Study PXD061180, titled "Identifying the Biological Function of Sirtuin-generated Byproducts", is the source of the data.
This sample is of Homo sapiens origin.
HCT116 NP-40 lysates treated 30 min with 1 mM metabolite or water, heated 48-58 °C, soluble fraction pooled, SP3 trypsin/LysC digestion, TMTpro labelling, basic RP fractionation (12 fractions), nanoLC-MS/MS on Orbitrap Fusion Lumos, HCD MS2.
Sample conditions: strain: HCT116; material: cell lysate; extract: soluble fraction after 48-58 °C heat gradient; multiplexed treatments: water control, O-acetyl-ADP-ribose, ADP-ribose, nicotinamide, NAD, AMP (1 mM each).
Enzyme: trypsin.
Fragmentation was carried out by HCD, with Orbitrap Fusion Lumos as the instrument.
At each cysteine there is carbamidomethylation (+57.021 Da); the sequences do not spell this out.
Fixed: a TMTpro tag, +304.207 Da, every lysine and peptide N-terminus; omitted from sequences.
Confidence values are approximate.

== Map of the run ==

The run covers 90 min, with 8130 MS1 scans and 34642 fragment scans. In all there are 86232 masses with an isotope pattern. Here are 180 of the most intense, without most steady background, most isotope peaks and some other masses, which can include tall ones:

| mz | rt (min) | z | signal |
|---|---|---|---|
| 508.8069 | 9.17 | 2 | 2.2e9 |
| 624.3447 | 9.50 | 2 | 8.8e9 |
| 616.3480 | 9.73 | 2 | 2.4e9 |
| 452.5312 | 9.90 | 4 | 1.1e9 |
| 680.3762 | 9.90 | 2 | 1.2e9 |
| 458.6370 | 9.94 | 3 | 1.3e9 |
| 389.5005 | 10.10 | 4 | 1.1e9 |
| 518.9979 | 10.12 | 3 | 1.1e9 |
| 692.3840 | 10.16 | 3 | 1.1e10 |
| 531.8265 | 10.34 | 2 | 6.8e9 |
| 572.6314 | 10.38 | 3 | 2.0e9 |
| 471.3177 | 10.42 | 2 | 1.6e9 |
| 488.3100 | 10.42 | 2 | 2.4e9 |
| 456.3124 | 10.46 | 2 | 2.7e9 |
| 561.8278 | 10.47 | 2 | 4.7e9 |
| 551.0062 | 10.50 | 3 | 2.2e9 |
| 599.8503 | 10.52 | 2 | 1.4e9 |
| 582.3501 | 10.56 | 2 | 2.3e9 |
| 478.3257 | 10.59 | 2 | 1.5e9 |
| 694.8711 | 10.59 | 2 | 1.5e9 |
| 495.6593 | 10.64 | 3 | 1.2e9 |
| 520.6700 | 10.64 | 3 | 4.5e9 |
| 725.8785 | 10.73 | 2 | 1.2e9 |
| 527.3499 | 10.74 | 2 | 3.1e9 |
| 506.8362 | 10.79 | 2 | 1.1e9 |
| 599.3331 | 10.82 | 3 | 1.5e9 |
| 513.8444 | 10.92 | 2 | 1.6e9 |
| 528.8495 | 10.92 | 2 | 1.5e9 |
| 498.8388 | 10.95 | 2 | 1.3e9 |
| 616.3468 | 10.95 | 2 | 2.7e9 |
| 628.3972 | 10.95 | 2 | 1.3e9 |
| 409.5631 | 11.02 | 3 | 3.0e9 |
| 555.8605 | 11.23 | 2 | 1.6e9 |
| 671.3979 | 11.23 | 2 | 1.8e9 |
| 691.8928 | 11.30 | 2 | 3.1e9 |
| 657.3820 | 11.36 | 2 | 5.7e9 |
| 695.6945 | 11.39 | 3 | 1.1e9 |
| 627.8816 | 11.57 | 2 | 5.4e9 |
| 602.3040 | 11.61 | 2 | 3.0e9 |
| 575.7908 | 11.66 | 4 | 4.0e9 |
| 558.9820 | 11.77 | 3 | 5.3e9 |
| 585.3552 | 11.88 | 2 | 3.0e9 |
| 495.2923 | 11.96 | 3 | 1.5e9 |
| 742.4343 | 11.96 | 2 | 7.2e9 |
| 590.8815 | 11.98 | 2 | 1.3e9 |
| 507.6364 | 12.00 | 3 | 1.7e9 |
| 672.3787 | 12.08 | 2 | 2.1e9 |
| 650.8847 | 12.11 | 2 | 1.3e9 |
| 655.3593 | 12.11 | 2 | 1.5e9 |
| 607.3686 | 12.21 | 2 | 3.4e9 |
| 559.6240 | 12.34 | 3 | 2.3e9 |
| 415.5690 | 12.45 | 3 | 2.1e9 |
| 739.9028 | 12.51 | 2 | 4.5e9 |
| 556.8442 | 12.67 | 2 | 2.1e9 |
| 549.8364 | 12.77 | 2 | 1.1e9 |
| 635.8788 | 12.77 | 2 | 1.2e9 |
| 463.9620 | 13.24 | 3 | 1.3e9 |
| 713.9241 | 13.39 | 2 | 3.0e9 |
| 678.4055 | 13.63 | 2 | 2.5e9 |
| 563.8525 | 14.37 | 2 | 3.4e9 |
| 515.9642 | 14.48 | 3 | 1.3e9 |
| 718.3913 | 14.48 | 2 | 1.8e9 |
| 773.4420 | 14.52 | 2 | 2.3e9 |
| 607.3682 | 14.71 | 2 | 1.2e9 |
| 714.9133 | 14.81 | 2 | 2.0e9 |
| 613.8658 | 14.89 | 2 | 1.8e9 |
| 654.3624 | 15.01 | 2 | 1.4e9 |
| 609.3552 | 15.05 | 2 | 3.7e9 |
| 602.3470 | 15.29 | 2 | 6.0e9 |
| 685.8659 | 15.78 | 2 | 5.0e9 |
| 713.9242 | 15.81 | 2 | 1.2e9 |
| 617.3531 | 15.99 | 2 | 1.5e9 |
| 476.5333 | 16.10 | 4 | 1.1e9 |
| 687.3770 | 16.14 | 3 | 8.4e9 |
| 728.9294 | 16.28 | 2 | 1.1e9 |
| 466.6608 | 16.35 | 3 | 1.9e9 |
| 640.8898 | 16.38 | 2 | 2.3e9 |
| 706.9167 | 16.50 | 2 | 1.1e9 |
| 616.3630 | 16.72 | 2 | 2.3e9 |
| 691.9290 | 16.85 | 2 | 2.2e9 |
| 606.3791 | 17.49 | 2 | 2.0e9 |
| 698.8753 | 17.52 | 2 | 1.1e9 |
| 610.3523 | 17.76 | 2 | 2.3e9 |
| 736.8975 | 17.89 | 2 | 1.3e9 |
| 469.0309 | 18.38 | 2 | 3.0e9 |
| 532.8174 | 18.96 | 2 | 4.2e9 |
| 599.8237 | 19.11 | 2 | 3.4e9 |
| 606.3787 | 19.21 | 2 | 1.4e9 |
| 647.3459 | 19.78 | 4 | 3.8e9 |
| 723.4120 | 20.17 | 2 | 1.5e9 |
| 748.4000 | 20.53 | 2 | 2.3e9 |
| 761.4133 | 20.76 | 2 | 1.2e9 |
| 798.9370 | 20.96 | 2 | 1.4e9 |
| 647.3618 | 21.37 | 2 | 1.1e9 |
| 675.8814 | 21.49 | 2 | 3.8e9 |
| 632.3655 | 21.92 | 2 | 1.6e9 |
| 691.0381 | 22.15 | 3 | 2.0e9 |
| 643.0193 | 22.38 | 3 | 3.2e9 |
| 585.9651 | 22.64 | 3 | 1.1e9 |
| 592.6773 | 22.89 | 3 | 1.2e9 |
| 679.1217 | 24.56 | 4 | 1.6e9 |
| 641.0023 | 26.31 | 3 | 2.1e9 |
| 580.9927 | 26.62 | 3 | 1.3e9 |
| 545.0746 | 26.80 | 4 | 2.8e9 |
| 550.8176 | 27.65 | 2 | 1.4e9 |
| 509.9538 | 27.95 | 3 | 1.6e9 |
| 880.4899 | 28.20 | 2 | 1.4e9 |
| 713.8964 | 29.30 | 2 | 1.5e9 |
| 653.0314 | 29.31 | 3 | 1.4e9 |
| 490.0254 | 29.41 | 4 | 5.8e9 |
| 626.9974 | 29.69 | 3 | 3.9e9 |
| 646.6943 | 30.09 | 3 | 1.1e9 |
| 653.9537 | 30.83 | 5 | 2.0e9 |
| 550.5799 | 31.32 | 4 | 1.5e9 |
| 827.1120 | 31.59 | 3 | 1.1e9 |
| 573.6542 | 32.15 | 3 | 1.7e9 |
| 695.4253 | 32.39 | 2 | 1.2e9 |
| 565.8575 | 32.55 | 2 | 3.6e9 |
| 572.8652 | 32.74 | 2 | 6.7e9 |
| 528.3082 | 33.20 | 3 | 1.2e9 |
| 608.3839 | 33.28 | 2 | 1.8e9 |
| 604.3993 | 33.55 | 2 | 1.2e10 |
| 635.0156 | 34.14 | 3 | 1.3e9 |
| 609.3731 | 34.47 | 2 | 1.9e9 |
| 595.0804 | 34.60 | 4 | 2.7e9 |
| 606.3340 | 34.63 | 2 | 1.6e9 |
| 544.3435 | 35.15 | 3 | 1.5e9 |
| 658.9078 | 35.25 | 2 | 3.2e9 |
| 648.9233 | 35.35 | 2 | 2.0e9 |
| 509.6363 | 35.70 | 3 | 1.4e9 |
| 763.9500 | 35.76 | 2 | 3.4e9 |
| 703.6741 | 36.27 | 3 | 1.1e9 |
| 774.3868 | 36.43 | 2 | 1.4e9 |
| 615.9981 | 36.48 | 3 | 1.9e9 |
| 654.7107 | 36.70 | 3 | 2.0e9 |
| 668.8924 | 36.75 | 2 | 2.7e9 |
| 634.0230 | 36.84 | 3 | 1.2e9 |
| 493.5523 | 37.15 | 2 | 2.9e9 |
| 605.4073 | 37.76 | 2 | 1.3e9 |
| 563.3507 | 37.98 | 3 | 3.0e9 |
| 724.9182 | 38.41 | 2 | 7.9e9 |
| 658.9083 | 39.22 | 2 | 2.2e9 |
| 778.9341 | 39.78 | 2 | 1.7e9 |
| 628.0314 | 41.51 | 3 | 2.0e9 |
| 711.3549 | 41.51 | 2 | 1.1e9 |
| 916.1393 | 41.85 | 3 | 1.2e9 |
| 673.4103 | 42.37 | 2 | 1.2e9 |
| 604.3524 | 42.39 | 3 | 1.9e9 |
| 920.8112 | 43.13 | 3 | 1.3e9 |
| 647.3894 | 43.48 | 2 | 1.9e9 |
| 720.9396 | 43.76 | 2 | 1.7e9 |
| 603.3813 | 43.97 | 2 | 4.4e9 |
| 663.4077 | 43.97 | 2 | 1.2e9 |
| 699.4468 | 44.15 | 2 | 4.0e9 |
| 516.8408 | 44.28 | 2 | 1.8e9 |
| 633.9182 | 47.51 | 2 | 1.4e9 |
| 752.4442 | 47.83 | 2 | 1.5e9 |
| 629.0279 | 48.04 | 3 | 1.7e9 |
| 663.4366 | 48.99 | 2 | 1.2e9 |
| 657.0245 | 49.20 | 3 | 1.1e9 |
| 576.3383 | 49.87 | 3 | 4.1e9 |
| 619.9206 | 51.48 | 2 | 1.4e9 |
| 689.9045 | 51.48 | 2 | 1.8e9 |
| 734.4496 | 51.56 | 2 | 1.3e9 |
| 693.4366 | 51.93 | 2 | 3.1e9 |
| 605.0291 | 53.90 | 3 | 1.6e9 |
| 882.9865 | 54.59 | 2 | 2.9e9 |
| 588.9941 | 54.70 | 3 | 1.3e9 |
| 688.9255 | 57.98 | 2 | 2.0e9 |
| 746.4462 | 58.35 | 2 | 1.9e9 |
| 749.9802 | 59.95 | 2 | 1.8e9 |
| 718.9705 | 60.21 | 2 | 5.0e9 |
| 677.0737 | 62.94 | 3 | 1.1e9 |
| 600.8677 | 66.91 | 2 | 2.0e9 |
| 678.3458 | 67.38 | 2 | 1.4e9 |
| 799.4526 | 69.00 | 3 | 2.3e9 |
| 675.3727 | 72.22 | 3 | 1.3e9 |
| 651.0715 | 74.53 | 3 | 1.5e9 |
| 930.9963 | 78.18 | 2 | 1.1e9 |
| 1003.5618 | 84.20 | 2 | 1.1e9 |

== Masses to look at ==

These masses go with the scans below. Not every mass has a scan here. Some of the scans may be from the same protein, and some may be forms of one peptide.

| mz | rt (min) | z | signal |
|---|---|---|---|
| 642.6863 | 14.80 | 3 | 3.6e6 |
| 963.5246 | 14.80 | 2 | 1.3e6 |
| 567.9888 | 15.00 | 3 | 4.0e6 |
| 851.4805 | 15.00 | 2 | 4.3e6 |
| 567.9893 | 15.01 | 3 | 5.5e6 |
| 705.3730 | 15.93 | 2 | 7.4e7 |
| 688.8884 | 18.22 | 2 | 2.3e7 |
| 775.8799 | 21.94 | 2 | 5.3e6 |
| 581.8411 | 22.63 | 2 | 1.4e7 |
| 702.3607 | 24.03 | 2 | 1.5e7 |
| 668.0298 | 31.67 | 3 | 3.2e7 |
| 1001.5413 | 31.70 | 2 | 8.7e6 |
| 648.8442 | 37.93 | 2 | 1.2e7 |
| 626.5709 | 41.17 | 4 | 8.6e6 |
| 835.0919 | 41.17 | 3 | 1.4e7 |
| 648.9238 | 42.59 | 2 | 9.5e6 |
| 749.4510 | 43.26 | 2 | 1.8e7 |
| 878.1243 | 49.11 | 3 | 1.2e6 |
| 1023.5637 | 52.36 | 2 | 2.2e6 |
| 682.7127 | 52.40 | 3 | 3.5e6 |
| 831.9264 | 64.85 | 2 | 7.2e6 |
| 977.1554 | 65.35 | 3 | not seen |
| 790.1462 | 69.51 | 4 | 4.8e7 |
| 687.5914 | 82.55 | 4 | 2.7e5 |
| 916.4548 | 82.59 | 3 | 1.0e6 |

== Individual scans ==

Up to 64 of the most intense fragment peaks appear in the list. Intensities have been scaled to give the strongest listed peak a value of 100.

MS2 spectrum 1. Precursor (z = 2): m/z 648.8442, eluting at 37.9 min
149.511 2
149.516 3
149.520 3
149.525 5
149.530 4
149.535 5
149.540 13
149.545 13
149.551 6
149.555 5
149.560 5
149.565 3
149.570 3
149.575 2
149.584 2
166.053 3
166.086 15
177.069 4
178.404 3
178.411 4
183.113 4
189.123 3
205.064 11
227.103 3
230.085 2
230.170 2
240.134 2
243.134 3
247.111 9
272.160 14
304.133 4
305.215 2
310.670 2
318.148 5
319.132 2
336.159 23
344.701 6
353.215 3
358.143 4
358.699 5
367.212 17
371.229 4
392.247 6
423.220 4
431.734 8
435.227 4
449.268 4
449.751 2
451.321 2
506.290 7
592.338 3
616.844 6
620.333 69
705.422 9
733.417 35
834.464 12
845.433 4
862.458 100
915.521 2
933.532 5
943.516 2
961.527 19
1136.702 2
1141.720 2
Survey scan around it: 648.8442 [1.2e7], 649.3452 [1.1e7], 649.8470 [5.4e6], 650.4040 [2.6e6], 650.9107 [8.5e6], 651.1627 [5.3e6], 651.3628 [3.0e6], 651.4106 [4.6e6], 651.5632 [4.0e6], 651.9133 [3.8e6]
Hits: {"SGGNLEVM(+15.99)GL": "secure"}
Source protein: COP9 signalosome complex subunit 5 (COPS5, Q92905)
What each peak is:
177.07 M(+15.99)G-CO internal
189.12 y_2
205.06 M(+15.99)G internal
243.13 LE internal
247.11 VM(+15.99) internal
272.16 y_3-CH4SO
304.13 VM(+15.99)G internal
305.22 whole tag
318.15 y_3-H2O
336.16 y_3
371.23 y_4-CH4SO
392.25 b_1
435.23 y_4
449.27 b_2
506.29 b_3
592.34 a_4
616.84 precursor-CH4SO++
620.33 b_4
705.42 a_5
733.42 b_5
834.46 a_6
845.43 b_6-NH3
862.46 b_6
933.53 a_7
943.52 b_7-H2O
961.53 b_7

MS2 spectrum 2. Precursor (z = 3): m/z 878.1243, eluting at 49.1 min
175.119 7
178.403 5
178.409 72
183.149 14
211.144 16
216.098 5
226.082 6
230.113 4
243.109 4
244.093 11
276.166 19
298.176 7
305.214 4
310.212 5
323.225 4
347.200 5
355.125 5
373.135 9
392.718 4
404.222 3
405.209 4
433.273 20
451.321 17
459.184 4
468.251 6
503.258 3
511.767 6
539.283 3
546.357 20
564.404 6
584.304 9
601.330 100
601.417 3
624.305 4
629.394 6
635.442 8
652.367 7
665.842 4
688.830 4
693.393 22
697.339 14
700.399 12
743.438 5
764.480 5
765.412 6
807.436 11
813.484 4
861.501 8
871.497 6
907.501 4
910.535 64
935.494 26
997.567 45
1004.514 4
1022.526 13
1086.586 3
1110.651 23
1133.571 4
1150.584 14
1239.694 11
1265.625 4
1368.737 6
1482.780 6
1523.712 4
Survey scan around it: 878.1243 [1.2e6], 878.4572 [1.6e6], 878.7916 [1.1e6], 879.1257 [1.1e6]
Hits: {"QLM(+15.99)NQSQNEELSPLVPVETR": "secure"}
Source protein: Centrosomal protein of 97 kDa (CEP97, Q8IW35)
What each peak is:
175.12 y_1
183.15 PL-CO internal
211.14 PL internal
216.10 QS internal
226.08 NE-H2O internal
243.11 NQ internal
244.09 NE internal
276.17 y_2
298.18 LSP internal
305.21 whole tag
310.21 PLV internal
355.13 NEE-H2O internal
373.14 NEE internal
405.21 y_3
433.27 b_1
459.18 SQNE internal
546.36 b_2
584.30 y_5-NH3
601.33 y_5
629.39 b_3-CH4SO
693.39 b_3
700.40 y_6
743.44 b_4-CH4SO
807.44 b_4
813.48 y_7
871.50 b_5-CH4SO
907.50 a_5
910.54 y_8
935.49 b_5
997.57 y_9
1004.51 b_6-H2O
1022.53 b_6
1086.59 b_7-CH4SO
1110.65 y_10
1150.58 b_7
1239.69 y_11
1368.74 y_12
1482.78 y_13

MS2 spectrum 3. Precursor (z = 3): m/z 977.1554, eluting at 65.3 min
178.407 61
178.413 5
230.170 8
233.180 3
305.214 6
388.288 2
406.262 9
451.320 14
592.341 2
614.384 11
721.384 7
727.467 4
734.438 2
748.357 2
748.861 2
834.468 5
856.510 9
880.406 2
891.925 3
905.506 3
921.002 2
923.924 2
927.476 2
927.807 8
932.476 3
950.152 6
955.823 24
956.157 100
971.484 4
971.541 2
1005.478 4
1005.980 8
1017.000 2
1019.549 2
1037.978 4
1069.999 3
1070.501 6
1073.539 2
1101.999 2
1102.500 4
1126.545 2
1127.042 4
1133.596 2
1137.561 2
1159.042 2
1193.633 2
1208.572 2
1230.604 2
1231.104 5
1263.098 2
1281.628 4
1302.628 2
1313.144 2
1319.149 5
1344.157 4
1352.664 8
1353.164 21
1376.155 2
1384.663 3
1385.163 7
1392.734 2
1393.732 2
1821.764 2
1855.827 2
Hits: {"TWELANNM(+15.99)QEAQSIDEIYK and a sodium ion in place of a proton (+21.982 Da), position not fixed by the fragments": "probable"}
Source protein: COP9 signalosome complex subunit 5 (COPS5, Q92905)
What each peak is:
305.21 whole tag
406.26 b_1
451.32 y_1
592.34 b_2
614.38 y_2
721.38 b_3
727.47 y_3
834.47 b_4
856.51 y_4
905.51 b_5
955.82 precursor-CH4SO+++
971.48 precursor-NH3+++
1019.55 b_6
1133.60 b_7
1193.63 y_7
1392.73 y_9
1393.73 y_9 isotope

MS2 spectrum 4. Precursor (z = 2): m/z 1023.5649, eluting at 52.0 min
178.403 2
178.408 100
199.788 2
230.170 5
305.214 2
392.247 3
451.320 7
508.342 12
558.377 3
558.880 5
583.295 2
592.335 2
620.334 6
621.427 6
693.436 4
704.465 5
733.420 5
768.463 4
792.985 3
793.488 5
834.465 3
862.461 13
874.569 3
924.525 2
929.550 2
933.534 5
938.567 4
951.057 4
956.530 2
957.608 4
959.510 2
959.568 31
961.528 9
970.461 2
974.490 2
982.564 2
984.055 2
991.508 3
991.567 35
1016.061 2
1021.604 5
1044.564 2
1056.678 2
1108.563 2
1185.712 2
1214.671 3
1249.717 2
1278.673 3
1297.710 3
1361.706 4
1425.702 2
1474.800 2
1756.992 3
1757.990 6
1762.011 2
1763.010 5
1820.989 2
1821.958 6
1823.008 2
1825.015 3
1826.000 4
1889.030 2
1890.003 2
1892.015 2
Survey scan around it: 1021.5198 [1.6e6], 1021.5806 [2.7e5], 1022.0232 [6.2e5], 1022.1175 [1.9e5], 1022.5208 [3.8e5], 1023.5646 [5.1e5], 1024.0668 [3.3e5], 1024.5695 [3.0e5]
Relative to scan 1, the neutral mass is about 749.44 Da heavier. Recurring here: scan 1's b_1, b_4, b_5, b_6 and b_7. Shifted by that mass: that scan's y_2 to 938.57 (y_6 here).
Hits: {"SGGNLEVM(+15.99)GLM(+15.99)LGK": "secure"}
Source protein: COP9 signalosome complex subunit 5 (COPS5, Q92905)
What each peak is:
305.21 whole tag
392.25 b_1
451.32 y_1
508.34 y_2
592.34 a_4
620.33 b_4
621.43 y_3
704.47 y_4-CH4SO
733.42 b_5
768.46 y_4
834.47 a_6
862.46 b_6
874.57 y_6-CH4SO
933.53 a_7
938.57 y_6
961.53 b_7
991.57 precursor-CH4SO++
1021.60 y_7-CH4SO
1044.56 b_8-CH4SO
1108.56 b_8
1214.67 b_10-CH4SO
1249.72 y_9-CH4SO
1278.67 b_10
1361.71 b_11-CH4SO
1425.70 b_11
1474.80 b_12-CH4SO

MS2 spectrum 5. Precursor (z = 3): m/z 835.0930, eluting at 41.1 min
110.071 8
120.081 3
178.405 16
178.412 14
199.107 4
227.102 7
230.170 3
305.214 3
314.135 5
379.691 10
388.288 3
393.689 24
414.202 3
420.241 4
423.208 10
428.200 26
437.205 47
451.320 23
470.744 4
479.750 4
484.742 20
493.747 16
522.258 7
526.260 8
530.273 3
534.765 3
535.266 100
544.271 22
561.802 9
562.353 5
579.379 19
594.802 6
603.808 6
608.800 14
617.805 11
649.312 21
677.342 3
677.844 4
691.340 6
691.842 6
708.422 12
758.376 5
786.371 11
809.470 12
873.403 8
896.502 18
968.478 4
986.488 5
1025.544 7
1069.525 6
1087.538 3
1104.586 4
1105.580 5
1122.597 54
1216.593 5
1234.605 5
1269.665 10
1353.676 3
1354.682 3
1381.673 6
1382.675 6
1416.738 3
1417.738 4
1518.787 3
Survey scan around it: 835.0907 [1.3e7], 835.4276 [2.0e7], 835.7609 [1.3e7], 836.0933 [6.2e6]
Hits: {"DDNHSLTFFPESTEQK": "secure"}
Source protein: Centrosomal protein of 97 kDa (CEP97, Q8IW35)
What each peak is:
110.07 imm(H)
120.08 imm(F)
199.11 PE-CO internal
227.10 PE internal
305.21 whole tag
314.14 PES internal
393.69 b_4++
420.24 b_1
428.20 b_5-H2O++
437.21 b_5++
451.32 y_1
484.74 b_6-H2O++
493.75 b_6++
535.27 b_2
544.27 b_7++
561.80 y_7++
562.35 y_2-NH3
579.38 y_2
608.80 b_8-H2O++
617.81 b_8++
649.31 b_3
691.34 b_9++
691.84 b_9++ isotope
708.42 y_3
758.38 a_4
786.37 b_4
809.47 y_4
873.40 b_5
896.50 y_5
968.48 b_6-H2O
986.49 b_6
1025.54 y_6
1069.53 b_7-H2O
1087.54 b_7
1104.59 y_7-H2O
1105.58 y_7-NH3
1122.60 y_7
1216.59 b_8-H2O
1234.61 b_8
1269.67 y_8
1353.68 a_9
1354.68 a_9 isotope
1381.67 b_9
1382.68 b_9 isotope
1416.74 y_9
1417.74 y_9 isotope

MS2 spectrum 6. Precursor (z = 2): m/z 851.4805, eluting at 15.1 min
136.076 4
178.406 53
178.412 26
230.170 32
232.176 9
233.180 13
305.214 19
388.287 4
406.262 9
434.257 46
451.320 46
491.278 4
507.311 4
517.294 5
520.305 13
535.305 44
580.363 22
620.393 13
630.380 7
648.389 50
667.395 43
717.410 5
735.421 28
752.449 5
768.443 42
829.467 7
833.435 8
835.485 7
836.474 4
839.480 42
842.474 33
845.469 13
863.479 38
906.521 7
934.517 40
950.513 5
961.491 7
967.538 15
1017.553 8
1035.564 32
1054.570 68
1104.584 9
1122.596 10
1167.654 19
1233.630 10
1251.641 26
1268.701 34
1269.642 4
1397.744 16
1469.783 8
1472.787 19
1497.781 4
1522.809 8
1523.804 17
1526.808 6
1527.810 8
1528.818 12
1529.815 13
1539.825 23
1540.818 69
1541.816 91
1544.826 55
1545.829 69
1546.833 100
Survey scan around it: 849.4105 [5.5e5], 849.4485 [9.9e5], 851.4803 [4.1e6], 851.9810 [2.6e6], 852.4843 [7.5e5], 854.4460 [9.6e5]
Hits: {"ETISQATSEK": "secure"}
Source protein: Centrosomal protein of 97 kDa (CEP97, Q8IW35)
What each peak is:
305.21 whole tag
406.26 a_1
434.26 b_1
451.32 y_1
507.31 a_2
517.29 b_2-H2O
535.31 b_2
580.36 y_2
620.39 a_3
630.38 b_3-H2O
648.39 b_3
667.40 y_3
717.41 b_4-H2O
735.42 b_4
768.44 y_4
835.49 a_5
839.48 y_5
842.47 precursor-H2O++
845.47 b_5-H2O
863.48 b_5
906.52 a_6
934.52 b_6
950.51 y_6-NH3
967.54 y_6
1017.55 b_7-H2O
1035.56 b_7
1054.57 y_7
1104.58 b_8-H2O
1122.60 b_8
1167.65 y_8
1233.63 b_9-H2O
1251.64 b_9
1268.70 y_9

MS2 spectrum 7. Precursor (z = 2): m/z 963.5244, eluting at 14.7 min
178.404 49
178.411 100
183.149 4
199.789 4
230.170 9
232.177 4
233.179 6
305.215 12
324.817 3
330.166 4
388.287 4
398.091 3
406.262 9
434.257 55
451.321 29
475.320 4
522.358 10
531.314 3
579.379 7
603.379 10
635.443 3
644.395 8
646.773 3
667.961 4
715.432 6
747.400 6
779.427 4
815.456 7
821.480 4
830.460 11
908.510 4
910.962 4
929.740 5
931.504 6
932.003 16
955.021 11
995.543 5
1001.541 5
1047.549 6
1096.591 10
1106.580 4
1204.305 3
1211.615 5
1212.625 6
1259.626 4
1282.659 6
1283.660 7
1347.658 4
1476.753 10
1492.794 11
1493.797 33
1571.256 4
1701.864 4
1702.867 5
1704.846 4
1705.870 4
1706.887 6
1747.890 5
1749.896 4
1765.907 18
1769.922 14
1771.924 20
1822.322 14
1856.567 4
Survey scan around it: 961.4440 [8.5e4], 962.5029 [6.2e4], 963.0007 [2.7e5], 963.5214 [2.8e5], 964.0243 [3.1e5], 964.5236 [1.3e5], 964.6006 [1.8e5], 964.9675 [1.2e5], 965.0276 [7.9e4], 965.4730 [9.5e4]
Hits: {"EPLADTSSNQQK": "secure"}
Source protein: YLP motif-containing protein 1 (YLPM1, P49750)
What each peak is:
305.22 whole tag
406.26 a_1
434.26 b_1
451.32 y_1
531.31 b_2
579.38 y_2
644.40 b_3
715.43 b_4
821.48 y_4
830.46 b_5
908.51 y_5
931.50 b_6
955.02 precursor-NH3++
995.54 y_6
1096.59 y_7
1211.62 y_8
1212.63 y_8 isotope
1282.66 y_9
1283.66 y_9 isotope
1492.79 y_11

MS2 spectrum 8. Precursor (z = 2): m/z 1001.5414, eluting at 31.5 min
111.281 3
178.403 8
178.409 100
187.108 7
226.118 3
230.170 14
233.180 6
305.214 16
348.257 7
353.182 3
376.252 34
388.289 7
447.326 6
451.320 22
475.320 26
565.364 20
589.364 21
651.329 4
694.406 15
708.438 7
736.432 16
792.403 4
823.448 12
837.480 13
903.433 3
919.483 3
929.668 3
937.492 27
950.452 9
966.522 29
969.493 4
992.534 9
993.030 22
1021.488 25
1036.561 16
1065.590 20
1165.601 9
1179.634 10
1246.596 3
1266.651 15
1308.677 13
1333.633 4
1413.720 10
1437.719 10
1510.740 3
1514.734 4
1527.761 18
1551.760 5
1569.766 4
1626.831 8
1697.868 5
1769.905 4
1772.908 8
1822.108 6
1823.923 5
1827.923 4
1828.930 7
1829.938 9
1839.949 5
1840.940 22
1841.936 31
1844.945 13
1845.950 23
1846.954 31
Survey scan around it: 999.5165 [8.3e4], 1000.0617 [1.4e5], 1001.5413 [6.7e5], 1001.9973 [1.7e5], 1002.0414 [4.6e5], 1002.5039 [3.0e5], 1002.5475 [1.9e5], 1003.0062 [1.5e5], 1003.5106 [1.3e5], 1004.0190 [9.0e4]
Hits: {"AVNFTEVNEENK": "secure"}
Source protein: Rho GTPase-activating protein 29 (ARHGAP29, Q52LW3)
What each peak is:
305.21 whole tag
348.26 a_1
376.25 b_1
447.33 a_2
451.32 y_1
475.32 b_2
565.36 y_2
589.36 b_3
694.41 y_3
708.44 a_4
736.43 b_4
823.45 y_4
837.48 b_5
919.48 y_5-H2O
937.49 y_5
966.52 b_6
992.53 precursor-H2O++
993.03 precursor-NH3++
1036.56 y_6
1065.59 b_7
1165.60 y_7
1179.63 b_8
1266.65 y_8
1308.68 b_9
1413.72 y_9
1437.72 b_10
1510.74 y_10-NH3
1527.76 y_10
1551.76 b_11
1626.83 y_11

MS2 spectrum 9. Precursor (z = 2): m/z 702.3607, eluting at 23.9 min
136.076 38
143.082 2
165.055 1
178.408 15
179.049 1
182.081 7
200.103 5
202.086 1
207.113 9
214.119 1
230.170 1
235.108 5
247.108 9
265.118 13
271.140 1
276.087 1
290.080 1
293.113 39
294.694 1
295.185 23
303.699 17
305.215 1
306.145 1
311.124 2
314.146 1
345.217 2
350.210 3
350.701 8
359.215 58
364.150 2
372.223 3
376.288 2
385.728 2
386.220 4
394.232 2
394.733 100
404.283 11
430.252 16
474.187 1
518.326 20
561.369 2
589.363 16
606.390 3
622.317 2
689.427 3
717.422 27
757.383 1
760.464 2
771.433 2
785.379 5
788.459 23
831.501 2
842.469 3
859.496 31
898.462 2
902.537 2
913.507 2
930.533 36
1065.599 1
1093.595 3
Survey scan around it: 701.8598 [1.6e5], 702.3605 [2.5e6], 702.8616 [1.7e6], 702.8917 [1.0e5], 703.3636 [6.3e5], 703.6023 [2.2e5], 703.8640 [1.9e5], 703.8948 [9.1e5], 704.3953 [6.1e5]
Hits: {"VNAQAAAYEY": "secure"}
Source protein: COP9 signalosome complex subunit 5 (COPS5, Q92905)
What each peak is:
136.08 imm(Y)
143.08 AA internal
182.08 y_1
200.10 AQ internal
207.11 AY-CO internal
214.12 AAA internal
235.11 AY internal
271.14 AQA internal
293.11 y_2-H2O
305.22 whole tag
306.15 AAY internal
311.12 y_2
314.15 NAQ internal
364.15 AYE internal
376.29 a_1
404.28 b_1
474.19 y_3
518.33 b_2
561.37 a_3
589.36 b_3
689.43 a_4
717.42 b_4
760.46 a_5
771.43 b_5-NH3
788.46 b_5
831.50 a_6
842.47 b_6-NH3
859.50 b_6
902.54 a_7
913.51 b_7-NH3
930.53 b_7
1065.60 a_8
1093.60 b_8

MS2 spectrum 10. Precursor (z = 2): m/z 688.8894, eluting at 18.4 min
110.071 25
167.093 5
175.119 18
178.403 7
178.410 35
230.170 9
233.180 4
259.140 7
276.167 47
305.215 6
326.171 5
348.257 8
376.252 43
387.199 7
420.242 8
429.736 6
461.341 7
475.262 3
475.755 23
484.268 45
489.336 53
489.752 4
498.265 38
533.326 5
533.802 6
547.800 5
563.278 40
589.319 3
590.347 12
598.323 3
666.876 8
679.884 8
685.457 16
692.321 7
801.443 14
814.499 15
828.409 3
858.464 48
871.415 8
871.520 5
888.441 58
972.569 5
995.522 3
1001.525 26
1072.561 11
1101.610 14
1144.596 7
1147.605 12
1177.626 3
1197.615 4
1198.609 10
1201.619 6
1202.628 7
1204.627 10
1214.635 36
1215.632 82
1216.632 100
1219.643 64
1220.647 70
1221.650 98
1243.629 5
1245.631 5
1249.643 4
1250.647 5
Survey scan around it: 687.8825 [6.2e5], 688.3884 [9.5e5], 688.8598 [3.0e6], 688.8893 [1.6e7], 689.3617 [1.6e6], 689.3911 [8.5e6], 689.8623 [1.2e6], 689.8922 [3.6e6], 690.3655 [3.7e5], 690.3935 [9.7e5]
Hits: {"ALPVEGTETR": "secure"}
Source protein: COP9 signalosome complex subunit 5 (COPS5, Q92905)
What each peak is:
175.12 y_1
259.14 y_2-NH3
276.17 y_2
305.22 whole tag
326.17 PVE internal
348.26 a_1
376.25 b_1
387.20 y_3-H2O
461.34 a_2
489.34 b_2
563.28 y_5
679.88 precursor-H2O++
685.46 b_4
692.32 y_6
814.50 b_5
871.42 y_8-NH3
871.52 b_6
888.44 y_8
972.57 b_7
1001.53 y_9
1101.61 b_8

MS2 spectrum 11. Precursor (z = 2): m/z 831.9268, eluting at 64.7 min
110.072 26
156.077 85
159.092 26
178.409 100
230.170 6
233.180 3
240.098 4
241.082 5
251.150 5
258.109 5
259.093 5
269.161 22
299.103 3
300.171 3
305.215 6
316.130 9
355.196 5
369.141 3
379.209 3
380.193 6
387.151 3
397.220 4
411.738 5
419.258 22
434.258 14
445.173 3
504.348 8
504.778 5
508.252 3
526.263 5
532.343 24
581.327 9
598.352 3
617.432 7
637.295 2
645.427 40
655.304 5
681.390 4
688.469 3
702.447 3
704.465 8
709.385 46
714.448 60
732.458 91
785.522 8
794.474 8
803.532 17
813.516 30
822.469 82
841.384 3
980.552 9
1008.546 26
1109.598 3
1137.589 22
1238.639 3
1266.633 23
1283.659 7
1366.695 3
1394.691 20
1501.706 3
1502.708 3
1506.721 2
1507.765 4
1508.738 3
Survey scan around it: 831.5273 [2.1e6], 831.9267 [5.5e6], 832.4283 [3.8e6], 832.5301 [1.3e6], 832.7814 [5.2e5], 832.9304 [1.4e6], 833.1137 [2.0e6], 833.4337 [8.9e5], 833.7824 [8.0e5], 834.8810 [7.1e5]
Hits: {"EFQLWEEQLH": "secure"}
Source protein: YLP motif-containing protein 1 (YLPM1, P49750)
What each peak is:
110.07 imm(H)
156.08 y_1
159.09 imm(W)
240.10 EQ-H2O internal
241.08 EE-H2O internal
251.15 y_2-H2O
258.11 EQ internal
259.09 EE internal
269.16 y_2
300.17 LW internal
305.22 whole tag
316.13 WE internal
369.14 EEQ-H2O internal
379.21 y_3-H2O
380.19 y_3-NH3
387.15 EEQ internal
397.22 y_3
434.26 b_1
445.17 WEE internal
508.25 y_4-H2O
526.26 y_4
581.33 b_2
637.30 y_5-H2O
655.30 y_5
681.39 a_3
709.39 b_3
794.47 a_4
822.47 b_4
841.38 y_6
980.55 a_5
1008.55 b_5
1109.60 a_6
1137.59 b_6
1238.64 a_7
1266.63 b_7
1366.70 a_8
1394.69 b_8
1507.77 b_9

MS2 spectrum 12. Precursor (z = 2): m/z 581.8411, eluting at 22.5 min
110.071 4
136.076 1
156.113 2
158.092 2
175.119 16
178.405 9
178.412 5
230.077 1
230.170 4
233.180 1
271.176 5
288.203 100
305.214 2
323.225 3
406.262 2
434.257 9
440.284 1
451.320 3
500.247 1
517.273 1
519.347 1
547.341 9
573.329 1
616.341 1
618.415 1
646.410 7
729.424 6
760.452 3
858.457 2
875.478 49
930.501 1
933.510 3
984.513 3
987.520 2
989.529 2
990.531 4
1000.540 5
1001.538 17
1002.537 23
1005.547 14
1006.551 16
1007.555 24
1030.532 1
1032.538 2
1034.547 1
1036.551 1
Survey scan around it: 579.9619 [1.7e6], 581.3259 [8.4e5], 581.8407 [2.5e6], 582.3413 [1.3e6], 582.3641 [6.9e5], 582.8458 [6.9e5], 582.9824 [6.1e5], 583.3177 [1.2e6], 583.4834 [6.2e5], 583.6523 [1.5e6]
Hits: {"ELVNDIR": "secure"}
Source protein: Rho GTPase-activating protein 29 (ARHGAP29, Q52LW3)
What each peak is:
158.09 y_1-NH3
175.12 y_1
230.08 ND internal
271.18 y_2-NH3
288.20 y_2
305.21 whole tag
406.26 a_1
434.26 b_1
500.25 y_4-NH3
517.27 y_4
519.35 a_2
547.34 b_2
573.33 precursor-NH3++
616.34 y_5
618.42 a_3
646.41 b_3
729.42 y_6
760.45 b_4
858.46 b_5-NH3
875.48 b_5

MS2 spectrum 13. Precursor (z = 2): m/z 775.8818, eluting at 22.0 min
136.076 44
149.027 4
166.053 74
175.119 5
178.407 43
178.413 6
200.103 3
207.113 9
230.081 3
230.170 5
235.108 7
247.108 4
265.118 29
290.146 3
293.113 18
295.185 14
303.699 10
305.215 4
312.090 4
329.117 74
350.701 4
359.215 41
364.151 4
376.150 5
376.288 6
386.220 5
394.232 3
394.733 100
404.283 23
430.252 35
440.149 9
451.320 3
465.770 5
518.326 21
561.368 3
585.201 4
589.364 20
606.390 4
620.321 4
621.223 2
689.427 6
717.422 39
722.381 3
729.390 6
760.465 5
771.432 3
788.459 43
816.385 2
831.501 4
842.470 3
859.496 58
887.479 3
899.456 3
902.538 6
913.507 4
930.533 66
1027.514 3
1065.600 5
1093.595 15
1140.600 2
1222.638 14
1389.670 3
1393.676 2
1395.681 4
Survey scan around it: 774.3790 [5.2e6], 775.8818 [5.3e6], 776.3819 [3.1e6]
Compared with scan 9, this peptide measures about 147.04 Da heavier. The peaks in common include scan 9's b_1, b_2, b_3, b_4, b_5, b_6, b_7 and b_8. Moved by the same mass: scan 9's y_1 to 329.12 (y_2 here), y_3 to 621.22 (y_4 here).
Hits: {"VNAQAAAYEYM(+15.99)": "secure"}
Source protein: COP9 signalosome complex subunit 5 (COPS5, Q92905)
What each peak is:
136.08 imm(Y)
166.05 y_1
200.10 AQ internal
207.11 AY-CO internal
235.11 AY internal
265.12 y_2-CH4SO
293.11 YE internal
305.22 whole tag
329.12 y_2
364.15 AYE internal
376.29 a_1
404.28 b_1
440.15 y_3-H2O
518.33 b_2
561.37 a_3
589.36 b_3
621.22 y_4
689.43 a_4
717.42 b_4
760.47 a_5
771.43 b_5-NH3
788.46 b_5
831.50 a_6
842.47 b_6-NH3
859.50 b_6
902.54 a_7
913.51 b_7-NH3
930.53 b_7
1065.60 a_8
1093.60 b_8
1222.64 b_9

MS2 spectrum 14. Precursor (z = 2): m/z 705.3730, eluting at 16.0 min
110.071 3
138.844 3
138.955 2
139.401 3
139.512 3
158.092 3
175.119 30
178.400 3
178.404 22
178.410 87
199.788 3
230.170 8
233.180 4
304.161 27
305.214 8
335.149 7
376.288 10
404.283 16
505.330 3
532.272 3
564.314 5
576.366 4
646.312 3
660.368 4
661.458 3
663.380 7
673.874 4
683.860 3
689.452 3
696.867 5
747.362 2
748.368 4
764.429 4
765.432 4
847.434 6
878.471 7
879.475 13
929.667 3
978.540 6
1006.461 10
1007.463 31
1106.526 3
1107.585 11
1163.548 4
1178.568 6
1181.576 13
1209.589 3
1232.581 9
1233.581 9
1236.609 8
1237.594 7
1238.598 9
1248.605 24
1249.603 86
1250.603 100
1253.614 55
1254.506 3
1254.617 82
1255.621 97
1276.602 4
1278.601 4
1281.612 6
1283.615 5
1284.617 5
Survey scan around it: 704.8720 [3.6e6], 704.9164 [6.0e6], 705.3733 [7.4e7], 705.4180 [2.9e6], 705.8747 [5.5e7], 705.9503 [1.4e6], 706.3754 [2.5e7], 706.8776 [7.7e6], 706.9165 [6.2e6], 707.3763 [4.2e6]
Hits: {"VCVTNVEER": "probable"}
Source protein: Rho GTPase-activating protein 29 (ARHGAP29, Q52LW3)
What each peak is:
158.09 y_1-NH3
175.12 y_1
304.16 y_2
305.21 whole tag
376.29 a_1
404.28 b_1
532.27 y_4
564.31 b_2
646.31 y_5
663.38 b_3
747.36 y_6
764.43 b_4
878.47 b_5
1006.46 y_8

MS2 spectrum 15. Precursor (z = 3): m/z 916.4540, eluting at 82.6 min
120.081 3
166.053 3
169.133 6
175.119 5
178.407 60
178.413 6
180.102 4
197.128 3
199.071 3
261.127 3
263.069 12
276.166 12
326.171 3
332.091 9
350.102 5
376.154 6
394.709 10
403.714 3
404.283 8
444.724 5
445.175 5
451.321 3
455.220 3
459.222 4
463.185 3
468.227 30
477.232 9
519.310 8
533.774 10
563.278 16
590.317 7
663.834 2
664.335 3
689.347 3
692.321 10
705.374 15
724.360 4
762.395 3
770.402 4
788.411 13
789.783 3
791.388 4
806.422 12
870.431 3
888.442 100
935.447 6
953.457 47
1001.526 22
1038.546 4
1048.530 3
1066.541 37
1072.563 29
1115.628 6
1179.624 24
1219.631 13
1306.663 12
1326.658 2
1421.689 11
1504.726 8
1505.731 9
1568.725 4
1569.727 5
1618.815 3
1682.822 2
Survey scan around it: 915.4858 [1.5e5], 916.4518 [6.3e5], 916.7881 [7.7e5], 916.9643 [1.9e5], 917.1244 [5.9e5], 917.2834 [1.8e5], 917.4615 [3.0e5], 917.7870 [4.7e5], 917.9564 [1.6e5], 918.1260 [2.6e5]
Compared with scan 10, this peptide measures about 1370.58 Da heavier. The peaks in common include that scan's y_1, y_2, y_5, y_6, y_8 and y_9.
Hits: {"VDGETM(+15.99)IIM(+15.99)DSFALPVEGTETR": "secure"}
Source protein: COP9 signalosome complex subunit 5 (COPS5, Q92905)
What each peak is:
120.08 imm(F)
169.13 PV-CO internal
175.12 y_1
197.13 PV internal
261.13 M(+15.99)I internal
263.07 M(+15.99)D internal
276.17 y_2
326.17 PVE internal
332.09 M(+15.99)DS-H2O internal
350.10 M(+15.99)DS internal
376.15 IM(+15.99)D internal
404.28 b_1
444.72 y_8++
463.19 IM(+15.99)DS internal
519.31 b_2
563.28 y_5
692.32 y_6
705.37 b_4
788.41 b_5-H2O
791.39 y_7
806.42 b_5
870.43 y_8-H2O
888.44 y_8
935.45 b_6-H2O
953.46 b_6
1001.53 y_9
1038.55 a_7
1048.53 b_7-H2O
1066.54 b_7
1072.56 y_10
1115.63 b_8-CH4SO
1179.62 b_8
1219.63 y_11
1306.66 y_12
1326.66 b_9
1421.69 y_13
1504.73 y_14-CH4SO
1505.73 y_14-CH4SO isotope
1568.73 y_14
1569.73 y_14 isotope
1682.82 b_13-CH4SO

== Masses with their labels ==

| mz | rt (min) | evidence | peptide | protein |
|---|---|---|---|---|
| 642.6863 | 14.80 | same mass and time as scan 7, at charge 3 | EPLADTSSNQQK | YLPM1 |
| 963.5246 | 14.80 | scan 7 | EPLADTSSNQQK | YLPM1 |
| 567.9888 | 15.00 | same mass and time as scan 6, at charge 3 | ETISQATSEK | CEP97 |
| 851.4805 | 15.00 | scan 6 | ETISQATSEK | CEP97 |
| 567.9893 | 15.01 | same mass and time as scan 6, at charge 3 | ETISQATSEK | CEP97 |
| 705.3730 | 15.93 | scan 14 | VCVTNVEER | ARHGAP29 |
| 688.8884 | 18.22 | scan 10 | ALPVEGTETR | COPS5 |
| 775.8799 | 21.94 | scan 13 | VNAQAAAYEYM(+15.99) | COPS5 |
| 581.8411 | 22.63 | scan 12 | ELVNDIR | ARHGAP29 |
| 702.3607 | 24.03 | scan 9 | VNAQAAAYEY | COPS5 |
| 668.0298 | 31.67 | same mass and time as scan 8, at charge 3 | AVNFTEVNEENK | ARHGAP29 |
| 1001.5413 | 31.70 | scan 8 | AVNFTEVNEENK | ARHGAP29 |
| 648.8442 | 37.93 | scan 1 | SGGNLEVM(+15.99)GL | COPS5 |
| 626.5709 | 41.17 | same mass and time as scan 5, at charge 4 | DDNHSLTFFPESTEQK | CEP97 |
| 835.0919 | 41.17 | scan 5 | DDNHSLTFFPESTEQK | CEP97 |
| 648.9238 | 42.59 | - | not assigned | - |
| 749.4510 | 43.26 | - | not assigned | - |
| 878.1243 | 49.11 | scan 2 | QLM(+15.99)NQSQNEELSPLVPVETR | CEP97 |
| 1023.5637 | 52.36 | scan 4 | SGGNLEVM(+15.99)GLM(+15.99)LGK | COPS5 |
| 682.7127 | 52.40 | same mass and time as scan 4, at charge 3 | SGGNLEVM(+15.99)GLM(+15.99)LGK | COPS5 |
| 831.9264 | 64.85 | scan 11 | EFQLWEEQLH | YLPM1 |
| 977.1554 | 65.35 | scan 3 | TWELANNM(+15.99)QEAQSIDEIYK, carrying a sodium ion in place of a proton (+21.982 Da) at an undetermined site | COPS5 |
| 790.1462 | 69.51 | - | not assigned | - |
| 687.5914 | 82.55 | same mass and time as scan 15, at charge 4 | VDGETM(+15.99)IIM(+15.99)DSFALPVEGTETR | COPS5 |
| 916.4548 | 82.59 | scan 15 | VDGETM(+15.99)IIM(+15.99)DSFALPVEGTETR | COPS5 |

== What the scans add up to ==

- Scans 1, 3, 4, 9, 10, 13 and 15: 7 peptides of COP9 signalosome complex subunit 5 (COPS5, Q92905). These scans cover residues 12-30 and 71-117 of its 334 residues.
- Scans 2, 5 and 6: 3 peptides of Centrosomal protein of 97 kDa (CEP97, Q8IW35). These scans cover residues 303-322, 496-511 and 527-536 of its 865 residues.
- Scans 7 and 11: 2 peptides of YLP motif-containing protein 1 (YLPM1, P49750). These scans cover residues 458-467 and 864-875 of its 2146 residues.
- Scans 8, 12 and 14: 3 peptides of Rho GTPase-activating protein 29 (ARHGAP29, Q52LW3). These scans cover residues 47-53, 114-125 and 391-399 of its 1261 residues.